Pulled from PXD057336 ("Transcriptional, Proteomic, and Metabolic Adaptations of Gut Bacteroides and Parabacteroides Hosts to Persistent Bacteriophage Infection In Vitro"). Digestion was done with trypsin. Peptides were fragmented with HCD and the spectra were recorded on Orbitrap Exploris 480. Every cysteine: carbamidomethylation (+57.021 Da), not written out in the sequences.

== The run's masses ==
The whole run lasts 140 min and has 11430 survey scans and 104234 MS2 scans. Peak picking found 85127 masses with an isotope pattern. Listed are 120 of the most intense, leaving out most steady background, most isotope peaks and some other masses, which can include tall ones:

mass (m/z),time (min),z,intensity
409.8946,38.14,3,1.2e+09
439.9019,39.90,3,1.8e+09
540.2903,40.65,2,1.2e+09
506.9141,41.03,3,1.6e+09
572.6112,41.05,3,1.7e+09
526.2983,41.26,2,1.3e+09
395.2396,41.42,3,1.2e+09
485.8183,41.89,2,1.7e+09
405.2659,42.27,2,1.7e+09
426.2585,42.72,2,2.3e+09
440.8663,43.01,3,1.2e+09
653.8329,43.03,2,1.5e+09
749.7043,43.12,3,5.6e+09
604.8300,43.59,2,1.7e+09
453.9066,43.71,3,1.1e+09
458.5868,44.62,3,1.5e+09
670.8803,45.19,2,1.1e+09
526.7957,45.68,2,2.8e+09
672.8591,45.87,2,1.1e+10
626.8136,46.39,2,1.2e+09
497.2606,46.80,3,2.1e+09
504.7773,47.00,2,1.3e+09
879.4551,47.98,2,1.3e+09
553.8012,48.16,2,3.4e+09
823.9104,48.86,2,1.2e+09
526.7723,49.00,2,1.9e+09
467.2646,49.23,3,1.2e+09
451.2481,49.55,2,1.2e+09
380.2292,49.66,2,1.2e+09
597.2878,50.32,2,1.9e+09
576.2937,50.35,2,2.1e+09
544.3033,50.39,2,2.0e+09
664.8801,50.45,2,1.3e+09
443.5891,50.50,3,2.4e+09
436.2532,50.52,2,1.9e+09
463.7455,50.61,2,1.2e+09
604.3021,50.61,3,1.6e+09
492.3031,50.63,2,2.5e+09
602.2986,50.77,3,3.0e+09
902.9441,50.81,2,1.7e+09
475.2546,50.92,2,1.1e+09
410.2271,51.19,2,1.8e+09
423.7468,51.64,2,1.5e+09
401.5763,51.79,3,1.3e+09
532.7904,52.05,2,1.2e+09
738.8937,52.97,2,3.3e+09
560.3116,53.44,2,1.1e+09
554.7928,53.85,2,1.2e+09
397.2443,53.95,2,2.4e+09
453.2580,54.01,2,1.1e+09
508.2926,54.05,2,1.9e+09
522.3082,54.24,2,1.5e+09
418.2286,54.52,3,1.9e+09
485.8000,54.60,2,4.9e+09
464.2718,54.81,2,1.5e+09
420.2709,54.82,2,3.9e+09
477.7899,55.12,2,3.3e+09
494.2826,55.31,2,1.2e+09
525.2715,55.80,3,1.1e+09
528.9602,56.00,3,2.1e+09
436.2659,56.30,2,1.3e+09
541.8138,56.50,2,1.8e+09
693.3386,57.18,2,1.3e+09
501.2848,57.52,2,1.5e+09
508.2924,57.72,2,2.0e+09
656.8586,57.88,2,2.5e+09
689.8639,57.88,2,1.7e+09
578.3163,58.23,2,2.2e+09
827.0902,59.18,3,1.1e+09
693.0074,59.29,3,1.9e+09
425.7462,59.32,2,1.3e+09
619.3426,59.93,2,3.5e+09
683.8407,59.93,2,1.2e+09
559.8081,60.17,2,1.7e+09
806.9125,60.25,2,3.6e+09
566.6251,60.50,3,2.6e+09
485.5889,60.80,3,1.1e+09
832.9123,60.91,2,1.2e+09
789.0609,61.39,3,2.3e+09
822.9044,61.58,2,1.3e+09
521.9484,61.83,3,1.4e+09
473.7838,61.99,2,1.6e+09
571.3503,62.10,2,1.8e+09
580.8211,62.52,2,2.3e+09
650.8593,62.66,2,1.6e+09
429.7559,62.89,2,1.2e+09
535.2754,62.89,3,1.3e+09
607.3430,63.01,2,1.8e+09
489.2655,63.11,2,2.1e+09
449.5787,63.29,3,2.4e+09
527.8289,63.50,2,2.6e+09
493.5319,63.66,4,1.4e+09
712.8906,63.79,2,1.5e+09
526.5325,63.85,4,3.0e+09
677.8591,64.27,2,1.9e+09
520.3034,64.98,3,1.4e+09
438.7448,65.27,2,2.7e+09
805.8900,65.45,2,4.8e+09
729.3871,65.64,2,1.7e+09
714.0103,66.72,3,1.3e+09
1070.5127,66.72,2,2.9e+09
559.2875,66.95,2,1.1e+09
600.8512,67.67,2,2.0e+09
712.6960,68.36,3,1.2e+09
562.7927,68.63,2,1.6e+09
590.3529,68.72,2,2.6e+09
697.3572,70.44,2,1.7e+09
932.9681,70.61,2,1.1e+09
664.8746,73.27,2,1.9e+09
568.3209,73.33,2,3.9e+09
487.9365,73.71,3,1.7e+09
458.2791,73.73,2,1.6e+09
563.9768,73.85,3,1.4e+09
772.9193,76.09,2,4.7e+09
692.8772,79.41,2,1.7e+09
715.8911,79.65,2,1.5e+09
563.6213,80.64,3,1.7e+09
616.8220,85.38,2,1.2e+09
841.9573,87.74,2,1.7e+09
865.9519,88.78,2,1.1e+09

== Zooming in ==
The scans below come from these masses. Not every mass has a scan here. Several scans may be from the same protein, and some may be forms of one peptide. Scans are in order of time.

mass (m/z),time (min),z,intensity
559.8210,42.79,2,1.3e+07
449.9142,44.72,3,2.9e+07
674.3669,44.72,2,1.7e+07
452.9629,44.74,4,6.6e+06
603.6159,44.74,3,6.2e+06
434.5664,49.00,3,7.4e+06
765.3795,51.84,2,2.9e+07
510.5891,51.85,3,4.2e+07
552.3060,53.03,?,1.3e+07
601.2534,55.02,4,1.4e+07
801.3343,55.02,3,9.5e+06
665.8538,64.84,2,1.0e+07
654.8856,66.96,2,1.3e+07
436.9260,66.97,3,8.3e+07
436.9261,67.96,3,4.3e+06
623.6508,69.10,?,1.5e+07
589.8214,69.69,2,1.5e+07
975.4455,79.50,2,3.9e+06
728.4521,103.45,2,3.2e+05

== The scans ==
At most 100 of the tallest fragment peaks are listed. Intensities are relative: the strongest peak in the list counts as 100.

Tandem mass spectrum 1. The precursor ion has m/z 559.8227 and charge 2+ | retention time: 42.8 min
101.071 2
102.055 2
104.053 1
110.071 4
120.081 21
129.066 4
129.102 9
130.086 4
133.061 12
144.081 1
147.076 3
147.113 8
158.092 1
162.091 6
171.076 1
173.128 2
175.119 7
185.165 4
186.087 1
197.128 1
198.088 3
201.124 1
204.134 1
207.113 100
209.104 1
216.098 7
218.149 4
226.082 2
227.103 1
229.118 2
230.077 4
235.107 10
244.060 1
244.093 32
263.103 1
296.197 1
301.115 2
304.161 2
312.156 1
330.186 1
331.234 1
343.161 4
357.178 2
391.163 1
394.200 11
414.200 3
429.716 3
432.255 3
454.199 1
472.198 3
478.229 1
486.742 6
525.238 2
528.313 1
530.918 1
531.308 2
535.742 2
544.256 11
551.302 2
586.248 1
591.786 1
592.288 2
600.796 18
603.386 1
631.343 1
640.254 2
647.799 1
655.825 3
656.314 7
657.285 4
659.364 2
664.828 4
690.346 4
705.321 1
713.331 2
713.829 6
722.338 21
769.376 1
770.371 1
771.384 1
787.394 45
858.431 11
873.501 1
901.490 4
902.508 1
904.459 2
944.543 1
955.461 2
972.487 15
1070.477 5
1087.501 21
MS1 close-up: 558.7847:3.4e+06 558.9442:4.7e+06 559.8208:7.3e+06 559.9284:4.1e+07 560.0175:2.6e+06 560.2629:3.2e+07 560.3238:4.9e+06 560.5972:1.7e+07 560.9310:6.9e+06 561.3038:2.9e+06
Best hit: RQFVQELAK (low)
From: 4Fe-4S dicluster domain-containing protein (DW712_22790, A0A414KZL5, Bacteroides intestinalis), if the peptide is right
Explained peaks: Imm-Q at 101.07, Imm-E at 102.06, Imm-F at 120.08, y1-H2O at 129.10, y1-NH3 at 130.09, y1 at 147.11, y2-NH3 at 201.12, y2 at 218.15, b5 2+ at 330.19, y3 at 331.23, b4 at 531.31, precursor-NH3 2+ at 551.30, b5 at 659.36, b6-NH3 at 771.38, a7 at 873.50, b7 at 901.49

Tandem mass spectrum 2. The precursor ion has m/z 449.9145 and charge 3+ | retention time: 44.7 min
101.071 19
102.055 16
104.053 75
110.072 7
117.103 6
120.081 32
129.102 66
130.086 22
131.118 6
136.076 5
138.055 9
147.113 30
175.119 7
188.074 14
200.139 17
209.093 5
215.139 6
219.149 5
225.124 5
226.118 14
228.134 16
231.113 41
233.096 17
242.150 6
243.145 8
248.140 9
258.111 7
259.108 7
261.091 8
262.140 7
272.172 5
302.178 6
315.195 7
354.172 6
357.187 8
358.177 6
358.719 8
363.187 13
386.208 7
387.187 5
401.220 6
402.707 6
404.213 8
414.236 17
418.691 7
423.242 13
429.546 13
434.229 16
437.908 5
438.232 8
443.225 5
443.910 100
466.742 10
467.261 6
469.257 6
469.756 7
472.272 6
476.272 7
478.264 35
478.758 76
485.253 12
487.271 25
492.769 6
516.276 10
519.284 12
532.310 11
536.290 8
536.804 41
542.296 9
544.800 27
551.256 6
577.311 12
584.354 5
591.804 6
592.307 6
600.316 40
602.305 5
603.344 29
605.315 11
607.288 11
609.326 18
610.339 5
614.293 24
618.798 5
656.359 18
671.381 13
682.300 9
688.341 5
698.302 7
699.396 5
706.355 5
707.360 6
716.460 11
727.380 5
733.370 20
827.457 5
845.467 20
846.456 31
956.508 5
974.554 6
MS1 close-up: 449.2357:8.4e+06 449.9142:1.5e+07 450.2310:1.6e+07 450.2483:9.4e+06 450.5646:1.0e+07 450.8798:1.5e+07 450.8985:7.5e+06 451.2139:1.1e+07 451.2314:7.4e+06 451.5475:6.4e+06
Best hit: QFVQELAKQEK (very high)
From: 4Fe-4S dicluster domain-containing protein (DW712_22790, A0A414KZL5, Bacteroides intestinalis)
Explained peaks: a1 at 101.07, Imm-E at 102.06, Imm-F at 120.08, y1-H2O at 129.10, y1-NH3 at 130.09, y1 at 147.11, int AK at 200.14, int VQ at 228.13, a2 at 248.14, int QE at 258.11, b2-NH3 at 259.11, y5 2+ at 302.18, b3-H2O at 357.19, b3-NH3 at 358.18, y6 2+ at 358.72, y3-H2O at 386.21, y3-NH3 at 387.19, y3 at 404.21, y7-H2O 2+ at 414.24, y7 2+ at 423.24, precursor-H2O 3+ at 443.91, y8-H2O 2+ at 478.26, y8-NH3 2+ at 478.76, b4-H2O at 485.25, y8 2+ at 487.27, y4 at 532.31, b10-H2O 2+ at 592.31, y5 at 603.34, y10 2+ at 610.34, b5-H2O at 614.29, y6-NH3 at 699.40, b6-H2O at 727.38, y7-H2O at 827.46, y7 at 845.47, y8-NH3 at 956.51
Probable second peptide in the scan: MENKIQELTDK (3+, m/z 450.23): b2 at 261.09, y2 at 262.14, y3 at 363.19, y4 at 476.27, y5 at 605.32, y6 at 733.37, y7 at 846.46, y8 at 974.55

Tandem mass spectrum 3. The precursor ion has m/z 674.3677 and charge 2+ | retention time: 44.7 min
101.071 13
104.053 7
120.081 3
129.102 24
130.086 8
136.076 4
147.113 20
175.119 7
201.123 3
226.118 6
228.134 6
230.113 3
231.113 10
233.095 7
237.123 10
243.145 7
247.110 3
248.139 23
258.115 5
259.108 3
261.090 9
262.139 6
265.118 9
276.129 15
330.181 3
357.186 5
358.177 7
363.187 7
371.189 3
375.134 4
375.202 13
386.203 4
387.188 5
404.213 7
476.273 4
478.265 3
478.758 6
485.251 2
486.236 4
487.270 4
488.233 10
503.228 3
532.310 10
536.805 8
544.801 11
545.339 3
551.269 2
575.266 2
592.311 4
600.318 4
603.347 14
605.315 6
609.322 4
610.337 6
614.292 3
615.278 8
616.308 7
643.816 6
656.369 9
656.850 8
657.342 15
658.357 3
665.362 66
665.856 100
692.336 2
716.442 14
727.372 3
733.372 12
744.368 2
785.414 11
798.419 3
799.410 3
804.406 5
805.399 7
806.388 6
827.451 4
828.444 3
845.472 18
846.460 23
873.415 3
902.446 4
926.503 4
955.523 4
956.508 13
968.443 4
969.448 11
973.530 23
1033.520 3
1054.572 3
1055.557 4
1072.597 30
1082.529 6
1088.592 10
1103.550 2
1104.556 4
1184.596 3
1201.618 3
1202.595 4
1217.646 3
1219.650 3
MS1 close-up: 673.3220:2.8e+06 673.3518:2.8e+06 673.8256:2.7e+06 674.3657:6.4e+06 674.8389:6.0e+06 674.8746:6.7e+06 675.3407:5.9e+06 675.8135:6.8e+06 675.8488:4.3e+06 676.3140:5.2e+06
Same neutral mass as scan 2, at another charge and at about the same time. Recurring here: that scan's y1, y3, y4, y5, y7, y8 2+ and y10 2+.
Best hit: QFVQELAKQEK (very high)
From: 4Fe-4S dicluster domain-containing protein (DW712_22790, A0A414KZL5, Bacteroides intestinalis)
Explained peaks: a1 at 101.07, Imm-F at 120.08, y1-H2O at 129.10, y1-NH3 at 130.09, y1 at 147.11, int VQ at 228.13, a2 at 248.14, b2-NH3 at 259.11, b3-NH3 at 358.18, int QEL at 371.19, b3 at 375.20, y3-H2O at 386.20, y3-NH3 at 387.19, y3 at 404.21, y8-H2O 2+ at 478.27, y8-NH3 2+ at 478.76, b4-H2O at 485.25, b4-NH3 at 486.24, y8 2+ at 487.27, y4 at 532.31, y9 2+ at 536.81, b10-H2O 2+ at 592.31, y5 at 603.35, y10 2+ at 610.34, b5-H2O at 614.29, b5-NH3 at 615.28, precursor-H2O 2+ at 665.36, precursor-NH3 2+ at 665.86, b6-H2O at 727.37, b7-H2O at 798.42, y7-NH3 at 828.44, y7 at 845.47, b8-H2O at 926.50, y8-H2O at 955.52, y8-NH3 at 956.51, y8 at 973.53, b9-H2O at 1054.57, b9-NH3 at 1055.56, b10-NH3 at 1184.60, b10 at 1201.62
Probable second peptide in the scan: MENKIQELTDK (2+, m/z 674.84): b2 at 261.09, y2 at 262.14, y3 at 363.19, b3 at 375.13, y4 at 476.27, b4 at 503.23, y5 at 605.32, b5 at 616.31, y6 at 733.37, b6 at 744.37, y7 at 846.46, b7 at 873.42, y9 at 1088.59

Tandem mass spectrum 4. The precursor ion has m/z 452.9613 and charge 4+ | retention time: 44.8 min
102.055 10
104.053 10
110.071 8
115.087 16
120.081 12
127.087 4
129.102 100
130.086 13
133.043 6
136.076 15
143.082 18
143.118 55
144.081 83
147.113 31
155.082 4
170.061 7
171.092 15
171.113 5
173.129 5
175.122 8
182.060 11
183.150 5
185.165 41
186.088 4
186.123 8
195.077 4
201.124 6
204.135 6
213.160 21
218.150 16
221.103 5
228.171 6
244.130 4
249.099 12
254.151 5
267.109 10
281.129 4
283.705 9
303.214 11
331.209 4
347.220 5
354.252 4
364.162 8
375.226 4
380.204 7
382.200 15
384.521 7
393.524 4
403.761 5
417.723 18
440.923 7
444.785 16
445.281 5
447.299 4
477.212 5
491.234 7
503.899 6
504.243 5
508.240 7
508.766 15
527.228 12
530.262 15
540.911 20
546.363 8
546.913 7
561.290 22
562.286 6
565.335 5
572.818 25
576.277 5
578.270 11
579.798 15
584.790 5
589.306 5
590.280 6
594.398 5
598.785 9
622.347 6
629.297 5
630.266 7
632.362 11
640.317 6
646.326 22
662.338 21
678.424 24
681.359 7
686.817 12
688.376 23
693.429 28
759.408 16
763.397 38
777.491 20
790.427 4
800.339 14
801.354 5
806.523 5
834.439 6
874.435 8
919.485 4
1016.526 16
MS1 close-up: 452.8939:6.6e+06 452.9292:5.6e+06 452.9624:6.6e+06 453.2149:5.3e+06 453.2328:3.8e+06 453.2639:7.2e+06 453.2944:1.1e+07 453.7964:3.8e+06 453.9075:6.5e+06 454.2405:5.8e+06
Best hit: GIEHIDESKCIYCGK (very high)
From: 4Fe-4S dicluster domain-containing protein (DW712_22790, A0A414KZL5, Bacteroides intestinalis)
Explained peaks: Imm-E at 102.06, Imm-H at 110.07, y1-H2O at 129.10, y1-NH3 at 130.09, Imm-C(cam) at 133.04, Imm-Y at 136.08, a2 at 143.12, y1 at 147.11, b2 at 171.11, y2-H2O at 186.12, y2 at 204.14, y3 at 364.16, y12 3+ at 503.90, y8 2+ at 508.24, y4 at 527.23, y13 3+ at 546.91, y10 2+ at 630.27, y5 at 640.32, y11 2+ at 686.82, y6 at 800.34
Probable second peptide in the scan: LVKPGVTTGELDK (3+, m/z 452.93): b2 at 213.16, y3 at 375.23, y5 at 561.29, b6 at 594.40, y6 at 662.34, y10 at 1016.53

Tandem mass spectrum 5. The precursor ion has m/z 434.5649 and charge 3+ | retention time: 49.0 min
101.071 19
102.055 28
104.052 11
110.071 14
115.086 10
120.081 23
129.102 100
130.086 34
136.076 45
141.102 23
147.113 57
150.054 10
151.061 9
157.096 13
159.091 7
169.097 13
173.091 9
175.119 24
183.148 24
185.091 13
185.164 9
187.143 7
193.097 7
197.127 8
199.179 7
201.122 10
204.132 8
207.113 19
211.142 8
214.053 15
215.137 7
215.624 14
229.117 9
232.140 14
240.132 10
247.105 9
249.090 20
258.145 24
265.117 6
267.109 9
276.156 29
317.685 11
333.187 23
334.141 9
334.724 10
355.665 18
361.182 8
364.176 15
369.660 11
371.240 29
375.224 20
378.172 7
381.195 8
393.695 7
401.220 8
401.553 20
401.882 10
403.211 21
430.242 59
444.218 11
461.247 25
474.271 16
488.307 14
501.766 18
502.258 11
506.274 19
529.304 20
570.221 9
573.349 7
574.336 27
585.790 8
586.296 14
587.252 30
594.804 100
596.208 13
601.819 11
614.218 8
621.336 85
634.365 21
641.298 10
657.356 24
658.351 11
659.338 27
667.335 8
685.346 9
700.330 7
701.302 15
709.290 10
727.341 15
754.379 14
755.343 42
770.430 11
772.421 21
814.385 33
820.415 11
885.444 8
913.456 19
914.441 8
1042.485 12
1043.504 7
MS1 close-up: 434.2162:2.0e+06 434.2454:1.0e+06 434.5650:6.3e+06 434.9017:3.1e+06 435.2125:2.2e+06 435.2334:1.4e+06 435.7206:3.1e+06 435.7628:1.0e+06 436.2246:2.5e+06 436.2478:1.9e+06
Best hit: LWRDNELVEK (very high)
From: 4Fe-4S dicluster domain-containing protein (DW712_22790, A0A414KZL5, Bacteroides intestinalis)
Explained peaks: Imm-E at 102.06, y1-H2O at 129.10, y1-NH3 at 130.09, y1 at 147.11, Imm-W at 159.09, y2-H2O at 258.15, y2 at 276.16, y3 at 375.22, y4 at 488.31, y8 2+ at 501.77, y9-NH3 2+ at 586.30, y9 2+ at 594.80, b5-H2O at 667.34, b5 at 685.35, b6 at 814.39

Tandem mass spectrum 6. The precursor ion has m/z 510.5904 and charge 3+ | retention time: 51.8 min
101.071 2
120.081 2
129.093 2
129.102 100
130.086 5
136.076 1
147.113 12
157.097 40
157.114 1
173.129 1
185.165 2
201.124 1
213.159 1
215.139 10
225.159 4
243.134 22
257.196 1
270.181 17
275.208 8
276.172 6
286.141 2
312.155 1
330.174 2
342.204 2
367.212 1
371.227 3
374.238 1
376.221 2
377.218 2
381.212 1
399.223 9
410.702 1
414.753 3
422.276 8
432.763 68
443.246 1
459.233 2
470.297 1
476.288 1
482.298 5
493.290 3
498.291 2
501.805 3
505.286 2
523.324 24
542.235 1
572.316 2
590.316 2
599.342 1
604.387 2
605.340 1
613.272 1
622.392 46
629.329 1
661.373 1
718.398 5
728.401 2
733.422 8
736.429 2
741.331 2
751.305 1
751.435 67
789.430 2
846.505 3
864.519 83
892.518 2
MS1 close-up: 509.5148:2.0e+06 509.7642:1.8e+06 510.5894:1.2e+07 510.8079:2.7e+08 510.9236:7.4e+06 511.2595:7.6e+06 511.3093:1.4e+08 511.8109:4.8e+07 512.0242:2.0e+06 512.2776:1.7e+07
Best hit: EAHGFAQAGGVMGAVK (high)
From: 4Fe-4S dicluster domain-containing protein (DW712_22790, A0A414KZL5, Bacteroides intestinalis)
Explained peaks: Imm-Q at 101.07, Imm-F at 120.08, y1-H2O at 129.10, y1-NH3 at 130.09, y1 at 147.11, y4 at 374.24, y5 at 505.29, b5 at 542.24, b6 at 613.27, y7 at 661.37, y8 at 718.40, b7 at 741.33, y9 at 789.43
Probable second peptide in the scan: GVLEVTFKK (2+, m/z 510.81): b2 at 157.10, b3 at 270.18, y2 at 275.21, b4 at 399.22, y3 at 422.28, b5 at 498.29, y4 at 523.32, b6 at 599.34, y5 at 622.39, y6 at 751.44, y7 at 864.52

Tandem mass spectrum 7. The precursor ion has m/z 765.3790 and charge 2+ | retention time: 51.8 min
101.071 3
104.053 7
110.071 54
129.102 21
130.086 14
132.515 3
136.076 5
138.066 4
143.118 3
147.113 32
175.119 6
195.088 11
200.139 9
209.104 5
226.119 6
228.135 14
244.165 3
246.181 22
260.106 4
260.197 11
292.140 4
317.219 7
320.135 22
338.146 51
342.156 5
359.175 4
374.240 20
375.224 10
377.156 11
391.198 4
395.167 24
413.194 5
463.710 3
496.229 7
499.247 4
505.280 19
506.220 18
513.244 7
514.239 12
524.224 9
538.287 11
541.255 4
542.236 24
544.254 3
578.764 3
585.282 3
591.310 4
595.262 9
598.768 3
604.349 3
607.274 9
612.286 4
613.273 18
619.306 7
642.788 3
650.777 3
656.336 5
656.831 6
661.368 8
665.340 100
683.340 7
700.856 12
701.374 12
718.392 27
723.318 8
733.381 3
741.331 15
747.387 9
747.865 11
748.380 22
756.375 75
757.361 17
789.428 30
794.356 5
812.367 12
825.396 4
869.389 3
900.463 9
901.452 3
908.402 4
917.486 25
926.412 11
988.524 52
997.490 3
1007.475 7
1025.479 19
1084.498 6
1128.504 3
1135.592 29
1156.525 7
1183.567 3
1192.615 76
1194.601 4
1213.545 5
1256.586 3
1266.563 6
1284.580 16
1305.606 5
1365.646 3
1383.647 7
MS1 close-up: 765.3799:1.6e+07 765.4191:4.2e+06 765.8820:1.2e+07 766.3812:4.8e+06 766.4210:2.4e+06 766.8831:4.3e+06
Same neutral mass as scan 6, in a different charge state and at about the same time. Shared peaks include scan 6's b6, b7, y1, y4, y5, y7, y8 and y9.
Best hit: EAHGFAQAGGVMGAVK (very high)
From: 4Fe-4S dicluster domain-containing protein (DW712_22790, A0A414KZL5, Bacteroides intestinalis)
Explained peaks: Imm-Q at 101.07, Imm-M at 104.05, Imm-H at 110.07, y1-H2O at 129.10, y1-NH3 at 130.09, y1 at 147.11, int HG at 195.09, int AH at 209.10, int GAV at 228.14, y2 at 246.18, int MGA at 260.11, y3 at 317.22, b3-H2O at 320.14, b3 at 338.15, int HGF at 342.16, int VMGA at 359.18, y4 at 374.24, b4-H2O at 377.16, b4 at 395.17, int AHGF at 413.19, b10 2+ at 463.71, y5 at 505.28, b11 2+ at 513.24, a5 at 514.24, b5-H2O at 524.22, b5 at 542.24, b12 2+ at 578.76, a6 at 585.28, b6-H2O at 595.26, y6 at 604.35, b13 2+ at 607.27, b6 at 613.27, b14 2+ at 642.79, y14-NH3 2+ at 656.83, y7 at 661.37, y14 2+ at 665.34, y15 2+ at 700.86, y8 at 718.39, b7-H2O at 723.32, b7 at 741.33, precursor-H2O 2+ at 756.38, y9 at 789.43, b8-H2O at 794.36, b8 at 812.37, b9 at 869.39, y10-NH3 at 900.46, b10-H2O at 908.40, y10 at 917.49, b10 at 926.41, y11 at 988.52, a11 at 997.49, b11-H2O at 1007.48, b11 at 1025.48, y12 at 1135.59, b12 at 1156.53, y13 at 1192.62, b13 at 1213.55, a14 at 1256.59, b14-H2O at 1266.56, b14 at 1284.58, b15-H2O at 1365.65, b15 at 1383.65

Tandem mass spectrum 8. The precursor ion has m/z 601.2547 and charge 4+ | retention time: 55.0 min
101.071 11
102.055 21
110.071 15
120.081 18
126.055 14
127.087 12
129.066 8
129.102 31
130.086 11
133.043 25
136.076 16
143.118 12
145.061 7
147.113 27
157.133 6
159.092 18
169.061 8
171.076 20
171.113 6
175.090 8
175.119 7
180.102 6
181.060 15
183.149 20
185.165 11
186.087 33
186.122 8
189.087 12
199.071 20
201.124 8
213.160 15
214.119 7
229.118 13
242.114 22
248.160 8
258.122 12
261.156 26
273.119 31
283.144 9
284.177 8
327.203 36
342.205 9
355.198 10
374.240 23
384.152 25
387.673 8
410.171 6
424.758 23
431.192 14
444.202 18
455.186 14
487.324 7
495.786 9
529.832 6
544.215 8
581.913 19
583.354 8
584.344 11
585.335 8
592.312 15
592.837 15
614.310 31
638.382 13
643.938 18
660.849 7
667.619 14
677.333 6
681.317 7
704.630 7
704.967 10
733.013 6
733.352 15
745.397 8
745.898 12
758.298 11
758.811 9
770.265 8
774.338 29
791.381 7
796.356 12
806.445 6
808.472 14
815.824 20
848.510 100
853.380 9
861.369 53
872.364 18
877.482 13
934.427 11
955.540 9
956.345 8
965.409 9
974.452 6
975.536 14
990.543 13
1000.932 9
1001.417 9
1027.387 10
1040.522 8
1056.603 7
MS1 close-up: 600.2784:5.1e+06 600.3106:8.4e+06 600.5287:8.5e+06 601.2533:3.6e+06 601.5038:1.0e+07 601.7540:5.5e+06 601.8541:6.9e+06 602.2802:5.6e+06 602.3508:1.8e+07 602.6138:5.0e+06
Best hit: ESGQAWIDHDECISCGICHK (very high)
From: 4Fe-4S dicluster domain-containing protein (DW712_22790, A0A414KZL5, Bacteroides intestinalis)
Explained peaks: Imm-Q at 101.07, a1 at 102.06, Imm-H at 110.07, y1-H2O at 129.10, y1-NH3 at 130.09, Imm-C(cam) at 133.04, y1 at 147.11, Imm-W at 159.09, a2 at 189.09, b2-H2O at 199.07, int SGQ at 273.12, b4-H2O at 384.15, y6 2+ at 387.67, y7 2+ at 431.19, y3 at 444.20, b5-H2O at 455.19, y13 3+ at 544.22, y14 3+ at 581.91, y5 at 614.31, y15 3+ at 643.94, y16 3+ at 667.62, y6 at 774.34, y13 2+ at 815.82, y7 at 861.37, y14 2+ at 872.36, y15 2+ at 965.41, y8 at 974.45, y16 2+ at 1000.93

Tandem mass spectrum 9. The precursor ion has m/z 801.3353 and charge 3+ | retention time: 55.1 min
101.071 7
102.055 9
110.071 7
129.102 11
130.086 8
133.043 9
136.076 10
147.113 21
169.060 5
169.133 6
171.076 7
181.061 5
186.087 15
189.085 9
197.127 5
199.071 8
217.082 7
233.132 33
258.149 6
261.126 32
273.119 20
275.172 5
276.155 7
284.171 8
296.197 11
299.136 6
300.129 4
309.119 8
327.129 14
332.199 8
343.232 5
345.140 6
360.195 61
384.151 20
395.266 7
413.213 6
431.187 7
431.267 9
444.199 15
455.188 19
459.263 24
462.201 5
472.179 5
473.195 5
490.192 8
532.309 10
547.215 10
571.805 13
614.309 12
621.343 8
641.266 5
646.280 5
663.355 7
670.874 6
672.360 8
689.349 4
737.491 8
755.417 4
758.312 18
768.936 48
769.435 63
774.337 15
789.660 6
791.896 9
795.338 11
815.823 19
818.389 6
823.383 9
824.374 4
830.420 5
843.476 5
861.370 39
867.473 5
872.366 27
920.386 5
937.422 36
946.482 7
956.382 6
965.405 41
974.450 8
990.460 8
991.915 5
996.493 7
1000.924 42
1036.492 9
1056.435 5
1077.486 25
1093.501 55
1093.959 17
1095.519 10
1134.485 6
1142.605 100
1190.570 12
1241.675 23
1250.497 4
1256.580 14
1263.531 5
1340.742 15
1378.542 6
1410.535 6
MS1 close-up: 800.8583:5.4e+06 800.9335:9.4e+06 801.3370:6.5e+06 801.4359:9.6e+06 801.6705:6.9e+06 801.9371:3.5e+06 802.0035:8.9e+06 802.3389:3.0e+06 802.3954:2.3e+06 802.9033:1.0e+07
Same neutral mass as scan 8, at another charge and at about the same time. Shared peaks include that scan's y6, y7, y7 2+, y8, y13 2+, y14 2+, y15 2+ and y16 2+.
Best hit: ESGQAWIDHDECISCGICHK (very high)
From: 4Fe-4S dicluster domain-containing protein (DW712_22790, A0A414KZL5, Bacteroides intestinalis)
Explained peaks: Imm-Q at 101.07, a1 at 102.06, Imm-H at 110.07, y1-H2O at 129.10, y1-NH3 at 130.09, Imm-C(cam) at 133.04, y1 at 147.11, a2 at 189.09, b2-H2O at 199.07, b2 at 217.08, int SGQ at 273.12, y2 at 284.17, b4-H2O at 384.15, y7 2+ at 431.19, y3 at 444.20, b5-H2O at 455.19, b5 at 473.20, int ECIS at 490.19, y5 at 614.31, b6-H2O at 641.27, y12 2+ at 758.31, y6 at 774.34, precursor-H2O 3+ at 795.34, y13 2+ at 815.82, y7 at 861.37, y14 2+ at 872.37, y15 2+ at 965.41, y8 at 974.45, y16-H2O 2+ at 991.92, y16 2+ at 1000.92, y17-NH3 2+ at 1056.44, y9 at 1134.49, b11-H2O at 1250.50, y10 at 1263.53, y11 at 1378.54, b12-H2O at 1410.54
Probable second peptide in the scan: M[+15.9949]IVVPVKEGENIEK (2+, m/z 800.93): b2 at 261.13, y2 at 276.16, b3 at 360.20, b4 at 459.26, y6 at 689.35, y7 at 818.39, y8 at 946.48, y10 at 1142.61, y11 at 1241.68, y12 at 1340.74

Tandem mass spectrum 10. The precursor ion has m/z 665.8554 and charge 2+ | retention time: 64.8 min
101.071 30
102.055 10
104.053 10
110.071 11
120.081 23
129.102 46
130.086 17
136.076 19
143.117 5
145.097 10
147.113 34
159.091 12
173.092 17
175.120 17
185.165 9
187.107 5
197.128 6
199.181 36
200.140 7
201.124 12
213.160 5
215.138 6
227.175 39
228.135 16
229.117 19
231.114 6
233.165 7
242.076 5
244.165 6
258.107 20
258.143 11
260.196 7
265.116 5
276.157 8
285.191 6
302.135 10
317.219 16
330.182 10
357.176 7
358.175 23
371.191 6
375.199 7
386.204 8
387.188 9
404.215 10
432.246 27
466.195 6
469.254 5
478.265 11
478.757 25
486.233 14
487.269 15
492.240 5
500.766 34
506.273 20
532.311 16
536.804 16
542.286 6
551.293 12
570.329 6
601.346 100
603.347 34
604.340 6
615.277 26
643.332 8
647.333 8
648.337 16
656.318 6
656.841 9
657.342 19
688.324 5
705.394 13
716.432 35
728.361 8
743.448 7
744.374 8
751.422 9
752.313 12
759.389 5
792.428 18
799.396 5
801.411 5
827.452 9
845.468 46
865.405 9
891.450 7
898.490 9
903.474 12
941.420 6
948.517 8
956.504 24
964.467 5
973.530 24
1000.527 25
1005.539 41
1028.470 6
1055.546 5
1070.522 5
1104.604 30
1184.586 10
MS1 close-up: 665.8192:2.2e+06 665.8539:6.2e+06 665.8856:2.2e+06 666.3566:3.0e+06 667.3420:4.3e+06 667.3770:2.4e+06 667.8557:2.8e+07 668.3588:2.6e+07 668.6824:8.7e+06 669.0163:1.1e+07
Relative to scan 3, this peptide measures about 17.02 Da lighter. Recurring here: scan 3's y1, y3, y4, y5, y7, y8, y8 2+ and y9 2+. Moved by the same mass: scan 3's b3 to 358.18, b10 to 1184.59.
Best hit: [-17.0265]-QFVQELAKQEK (very high)
From: 4Fe-4S dicluster domain-containing protein (DW712_22790, A0A414KZL5, Bacteroides intestinalis)
Explained peaks: Imm-Q at 101.07, Imm-E at 102.06, Imm-F at 120.08, y1-H2O at 129.10, y1-NH3 at 130.09, y1 at 147.11, a2 at 231.11, y2-H2O at 258.14, y2 at 276.16, a3 at 330.18, int VQE at 357.18, b3 at 358.18, int QEL at 371.19, int FVQ at 375.20, y3-H2O at 386.20, y3-NH3 at 387.19, y3 at 404.22, y8-H2O 2+ at 478.27, y8-NH3 2+ at 478.76, b4 at 486.23, y8 2+ at 487.27, y4 at 532.31, y9 2+ at 536.80, y5 at 603.35, b5 at 615.28, precursor-H2O 2+ at 656.84, precursor-NH3 2+ at 657.34, y6 at 716.43, b6 at 728.36, b7 at 799.40, y7-H2O at 827.45, y7 at 845.47, y8-NH3 at 956.50, y8 at 973.53, b9 at 1055.55, b10 at 1184.59

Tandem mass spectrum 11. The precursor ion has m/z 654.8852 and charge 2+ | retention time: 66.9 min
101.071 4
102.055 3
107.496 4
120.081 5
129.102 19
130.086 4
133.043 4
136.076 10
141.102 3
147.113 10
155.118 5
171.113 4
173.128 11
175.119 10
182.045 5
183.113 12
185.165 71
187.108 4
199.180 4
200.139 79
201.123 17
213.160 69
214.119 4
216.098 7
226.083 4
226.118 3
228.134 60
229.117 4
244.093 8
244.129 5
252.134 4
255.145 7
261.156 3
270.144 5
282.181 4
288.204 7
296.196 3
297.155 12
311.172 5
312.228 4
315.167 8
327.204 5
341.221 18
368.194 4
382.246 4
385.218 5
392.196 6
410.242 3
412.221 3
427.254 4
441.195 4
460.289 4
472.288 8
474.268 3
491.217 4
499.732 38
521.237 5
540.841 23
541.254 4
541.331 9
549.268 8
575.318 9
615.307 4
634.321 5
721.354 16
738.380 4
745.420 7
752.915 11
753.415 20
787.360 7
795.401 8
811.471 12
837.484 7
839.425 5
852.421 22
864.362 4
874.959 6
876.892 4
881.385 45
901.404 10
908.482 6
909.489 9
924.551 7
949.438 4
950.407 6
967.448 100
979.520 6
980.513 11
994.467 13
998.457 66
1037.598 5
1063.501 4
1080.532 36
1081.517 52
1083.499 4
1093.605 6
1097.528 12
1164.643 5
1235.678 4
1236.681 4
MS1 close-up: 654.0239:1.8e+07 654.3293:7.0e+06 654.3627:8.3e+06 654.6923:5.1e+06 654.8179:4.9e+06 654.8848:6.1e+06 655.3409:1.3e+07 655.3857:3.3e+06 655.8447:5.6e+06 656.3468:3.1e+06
Best hit: IDRLPIELSPR (high)
From: 4Fe-4S dicluster domain-containing protein (DW712_22790, A0A414KZL5, Bacteroides intestinalis)
Explained peaks: Imm-E at 102.06, y1 at 175.12, a2 at 201.12, b2 at 229.12, y2-NH3 at 255.15, b3-NH3 at 368.19, b3 at 385.22, b7-H2O 2+ at 410.24, y4 at 472.29, y7 at 811.47, b7 at 837.48, y8 at 924.55, b9 at 1037.60
Probable second peptide in the scan: IVNEPTAAALAYGIDKANK (3+, m/z 653.69): y1 at 147.11, b2 at 213.16, y2 at 261.16, b3 at 327.20, y4 at 460.29, y5 at 575.32, y7 at 745.42, y8 at 908.48, y9 at 979.52

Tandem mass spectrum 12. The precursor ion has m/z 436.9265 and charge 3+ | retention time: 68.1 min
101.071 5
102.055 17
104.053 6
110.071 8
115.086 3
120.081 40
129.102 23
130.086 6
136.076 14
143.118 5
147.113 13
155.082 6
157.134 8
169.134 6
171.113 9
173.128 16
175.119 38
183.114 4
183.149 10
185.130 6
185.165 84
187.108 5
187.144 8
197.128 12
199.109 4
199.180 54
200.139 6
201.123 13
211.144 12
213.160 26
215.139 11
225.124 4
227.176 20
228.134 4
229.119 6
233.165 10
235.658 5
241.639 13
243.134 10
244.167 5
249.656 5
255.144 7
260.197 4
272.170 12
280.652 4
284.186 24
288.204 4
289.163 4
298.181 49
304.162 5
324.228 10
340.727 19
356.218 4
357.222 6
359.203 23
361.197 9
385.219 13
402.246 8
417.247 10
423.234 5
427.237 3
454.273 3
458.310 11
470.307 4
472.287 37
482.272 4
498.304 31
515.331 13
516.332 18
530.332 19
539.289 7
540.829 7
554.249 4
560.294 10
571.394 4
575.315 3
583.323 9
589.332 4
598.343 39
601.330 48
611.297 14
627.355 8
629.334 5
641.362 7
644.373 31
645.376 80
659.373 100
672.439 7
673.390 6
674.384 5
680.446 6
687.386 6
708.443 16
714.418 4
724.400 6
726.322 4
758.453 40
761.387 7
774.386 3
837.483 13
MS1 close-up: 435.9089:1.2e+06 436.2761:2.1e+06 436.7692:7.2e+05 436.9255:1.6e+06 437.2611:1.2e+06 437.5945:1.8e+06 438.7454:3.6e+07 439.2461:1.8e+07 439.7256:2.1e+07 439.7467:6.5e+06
The same neutral mass as scan 11, at another charge. Recurring here: that scan's b2, b3, b7, y1 and y4.
Best hit: IDRLPIELSPR (very high)
From: 4Fe-4S dicluster domain-containing protein (DW712_22790, A0A414KZL5, Bacteroides intestinalis)
Explained peaks: Imm-E at 102.06, y1 at 175.12, a2 at 201.12, y4-NH3 2+ at 228.13, b2 at 229.12, b4 2+ at 249.66, y2-NH3 at 255.14, y2 at 272.17, b5 2+ at 298.18, int LPI at 324.23, int IEL at 356.22, a3 at 357.22, y3 at 359.20, b3 at 385.22, y4-H2O at 454.27, a4 at 470.31, y4 at 472.29, int DRLP at 482.27, b4 at 498.30, y9 2+ at 540.83, y5-H2O at 583.32, y10-H2O 2+ at 589.33, y10 2+ at 598.34, y5 at 601.33, a6 at 680.45, b6 at 708.44, y6 at 714.42, b7 at 837.48

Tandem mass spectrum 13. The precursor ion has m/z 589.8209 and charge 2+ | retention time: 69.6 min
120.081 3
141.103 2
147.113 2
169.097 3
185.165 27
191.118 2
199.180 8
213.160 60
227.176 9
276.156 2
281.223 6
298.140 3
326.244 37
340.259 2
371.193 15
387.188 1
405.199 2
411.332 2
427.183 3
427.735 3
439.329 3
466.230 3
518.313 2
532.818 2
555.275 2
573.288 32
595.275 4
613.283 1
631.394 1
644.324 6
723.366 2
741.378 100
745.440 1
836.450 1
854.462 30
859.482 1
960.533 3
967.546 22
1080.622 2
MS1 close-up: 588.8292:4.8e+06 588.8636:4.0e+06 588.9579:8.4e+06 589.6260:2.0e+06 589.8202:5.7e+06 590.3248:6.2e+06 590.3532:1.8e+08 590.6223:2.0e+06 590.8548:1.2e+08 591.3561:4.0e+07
Best hit: AFTNNIMIVR (high)
From: 4Fe-4S dicluster domain-containing protein (DW712_22790, A0A414KZL5, Bacteroides intestinalis)
Explained peaks: Imm-F at 120.08, a2 at 191.12, y4 at 518.31, y5 at 631.39, y6 at 745.44, y7 at 859.48, y8 at 960.53
Probable second peptide in the scan: VLILPAPAEEK (2+, m/z 590.35): y1 at 147.11, b2 at 213.16, y2 at 276.16, b3 at 326.24, y3 at 405.20, b4 at 439.33, y5 at 573.29, y6 at 644.32, y7 at 741.38, y8 at 854.46, y9 at 967.55

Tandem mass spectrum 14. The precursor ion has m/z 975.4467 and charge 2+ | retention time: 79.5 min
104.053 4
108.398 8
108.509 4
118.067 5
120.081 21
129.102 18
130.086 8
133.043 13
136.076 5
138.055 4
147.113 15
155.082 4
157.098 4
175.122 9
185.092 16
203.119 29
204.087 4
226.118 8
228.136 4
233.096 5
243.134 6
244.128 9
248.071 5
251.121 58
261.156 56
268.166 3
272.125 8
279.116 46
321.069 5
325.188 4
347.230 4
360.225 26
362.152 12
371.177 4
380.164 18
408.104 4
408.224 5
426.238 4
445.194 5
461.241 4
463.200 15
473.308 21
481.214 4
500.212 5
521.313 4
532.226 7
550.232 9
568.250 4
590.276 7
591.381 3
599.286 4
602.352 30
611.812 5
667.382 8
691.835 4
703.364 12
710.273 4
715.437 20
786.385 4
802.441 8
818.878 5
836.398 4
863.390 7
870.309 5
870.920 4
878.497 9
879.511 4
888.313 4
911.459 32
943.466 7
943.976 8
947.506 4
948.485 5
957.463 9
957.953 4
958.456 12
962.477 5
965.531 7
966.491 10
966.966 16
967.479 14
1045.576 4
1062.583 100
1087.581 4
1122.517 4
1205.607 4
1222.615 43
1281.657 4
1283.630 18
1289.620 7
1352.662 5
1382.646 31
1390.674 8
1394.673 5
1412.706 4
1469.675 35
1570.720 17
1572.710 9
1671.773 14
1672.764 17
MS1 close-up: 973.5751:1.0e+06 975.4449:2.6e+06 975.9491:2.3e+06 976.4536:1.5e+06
Best hit: FMTTSCCPSYIELVNK (very high)
From: 4Fe-4S dicluster domain-containing protein (DW712_22790, A0A414KZL5, Bacteroides intestinalis)
Explained peaks: Imm-M at 104.05, Imm-F at 120.08, y1-H2O at 129.10, y1-NH3 at 130.09, Imm-C(cam) at 133.04, Imm-Y at 136.08, y1 at 147.11, int PS-CO at 157.10, int PS at 185.09, int MT at 233.10, int IE at 243.13, y2-NH3 at 244.13, int SC at 248.07, a2 at 251.12, y2 at 261.16, b2 at 279.12, int CC at 321.07, y3 at 360.23, b3-H2O at 362.15, b3 at 380.16, int SCC at 408.10, int PSYI at 461.24, b4-H2O at 463.20, y4 at 473.31, b4 at 481.21, b5-H2O at 550.23, y5 at 602.35, y10 2+ at 611.81, int PSYIEL at 703.36, y6 at 715.44, y14 2+ at 836.40, y7 at 878.50, b7 at 888.31, y8 at 965.53, y9 at 1062.58, y10 at 1222.62, y11 at 1382.65, y12 at 1469.68, y13 at 1570.72, y14 at 1671.77, y14 13C at 1672.76

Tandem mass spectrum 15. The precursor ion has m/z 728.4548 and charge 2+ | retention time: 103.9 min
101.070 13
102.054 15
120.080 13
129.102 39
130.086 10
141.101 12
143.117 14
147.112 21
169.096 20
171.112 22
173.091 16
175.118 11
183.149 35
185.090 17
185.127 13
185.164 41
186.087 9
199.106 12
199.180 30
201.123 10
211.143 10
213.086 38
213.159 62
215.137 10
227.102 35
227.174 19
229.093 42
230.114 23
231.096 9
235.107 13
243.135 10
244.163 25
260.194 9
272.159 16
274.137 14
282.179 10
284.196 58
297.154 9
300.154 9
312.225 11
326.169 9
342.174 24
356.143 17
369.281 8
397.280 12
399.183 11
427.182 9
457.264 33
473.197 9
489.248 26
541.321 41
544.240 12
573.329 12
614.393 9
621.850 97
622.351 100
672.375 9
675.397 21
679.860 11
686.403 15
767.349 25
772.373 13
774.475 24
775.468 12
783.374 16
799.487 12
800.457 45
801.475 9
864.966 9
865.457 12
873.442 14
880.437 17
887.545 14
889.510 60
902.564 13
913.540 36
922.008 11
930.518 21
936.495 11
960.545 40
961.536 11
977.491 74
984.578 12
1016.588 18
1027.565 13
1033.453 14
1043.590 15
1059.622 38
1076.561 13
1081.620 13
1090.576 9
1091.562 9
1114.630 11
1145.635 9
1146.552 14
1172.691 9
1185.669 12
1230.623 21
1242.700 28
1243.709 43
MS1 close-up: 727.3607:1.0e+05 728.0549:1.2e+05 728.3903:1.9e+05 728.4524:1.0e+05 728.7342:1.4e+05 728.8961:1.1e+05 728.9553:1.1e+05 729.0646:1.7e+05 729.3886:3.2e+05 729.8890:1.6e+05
Best hit: IVAIVAPSILGQFK (high)
From: 4Fe-4S dicluster domain-containing protein (DW712_22790, A0A414KZL5, Bacteroides intestinalis)
Explained peaks: Imm-Q at 101.07, Imm-F at 120.08, y1-H2O at 129.10, y1-NH3 at 130.09, y1 at 147.11, a2 at 185.16, b2 at 213.16, b3 at 284.20, a4 at 369.28, b4 at 397.28, y8 at 889.51, y9 at 960.55, y10 at 1059.62, y11 at 1172.69
Probable second peptide in the scan: AVLGANPCPIVIPIGAEESFK (3+, m/z 728.06): b2 at 171.11, y7 at 767.35, b8 at 783.37, b9 at 880.44, y9 at 977.49, y10 at 1090.58

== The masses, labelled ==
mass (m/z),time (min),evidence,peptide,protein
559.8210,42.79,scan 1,RQFVQELAK (uncertain),"4Fe-4S dicluster domain-containing protein (A0A414KZL5), if the peptide is right"
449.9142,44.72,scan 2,QFVQELAKQEK,4Fe-4S dicluster domain-containing protein (A0A414KZL5)
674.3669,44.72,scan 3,QFVQELAKQEK,4Fe-4S dicluster domain-containing protein (A0A414KZL5)
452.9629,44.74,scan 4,GIEHIDESKCIYCGK,4Fe-4S dicluster domain-containing protein (A0A414KZL5)
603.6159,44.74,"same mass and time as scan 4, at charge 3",GIEHIDESKCIYCGK,4Fe-4S dicluster domain-containing protein (A0A414KZL5)
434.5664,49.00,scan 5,LWRDNELVEK,4Fe-4S dicluster domain-containing protein (A0A414KZL5)
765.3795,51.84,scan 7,EAHGFAQAGGVMGAVK,4Fe-4S dicluster domain-containing protein (A0A414KZL5)
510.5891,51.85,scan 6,EAHGFAQAGGVMGAVK,4Fe-4S dicluster domain-containing protein (A0A414KZL5)
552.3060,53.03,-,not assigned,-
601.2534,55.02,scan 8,ESGQAWIDHDECISCGICHK,4Fe-4S dicluster domain-containing protein (A0A414KZL5)
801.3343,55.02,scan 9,ESGQAWIDHDECISCGICHK,4Fe-4S dicluster domain-containing protein (A0A414KZL5)
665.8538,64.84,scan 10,[-17.0265]-QFVQELAKQEK,4Fe-4S dicluster domain-containing protein (A0A414KZL5)
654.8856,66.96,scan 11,IDRLPIELSPR,4Fe-4S dicluster domain-containing protein (A0A414KZL5)
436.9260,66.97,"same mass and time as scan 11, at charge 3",IDRLPIELSPR,4Fe-4S dicluster domain-containing protein (A0A414KZL5)
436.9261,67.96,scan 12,IDRLPIELSPR,4Fe-4S dicluster domain-containing protein (A0A414KZL5)
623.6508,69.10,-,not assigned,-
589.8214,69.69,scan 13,AFTNNIMIVR,4Fe-4S dicluster domain-containing protein (A0A414KZL5)
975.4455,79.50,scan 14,FMTTSCCPSYIELVNK,4Fe-4S dicluster domain-containing protein (A0A414KZL5)
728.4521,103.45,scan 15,IVAIVAPSILGQFK,4Fe-4S dicluster domain-containing protein (A0A414KZL5)

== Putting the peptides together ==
- Scans 2, 3, 4, 5, 6, 7, 8, 9, 10, 11, 12, 13, 14 and 15: 9 peptides of 4Fe-4S dicluster domain-containing protein (DW712_22790, A0A414KZL5, Bacteroides intestinalis). These scans cover residues 2-11, 21-41, 143-162, 191-205, 234-247, 293-308, 394-409 and 474-484 of its 486 residues. Scan 1 may belong here too.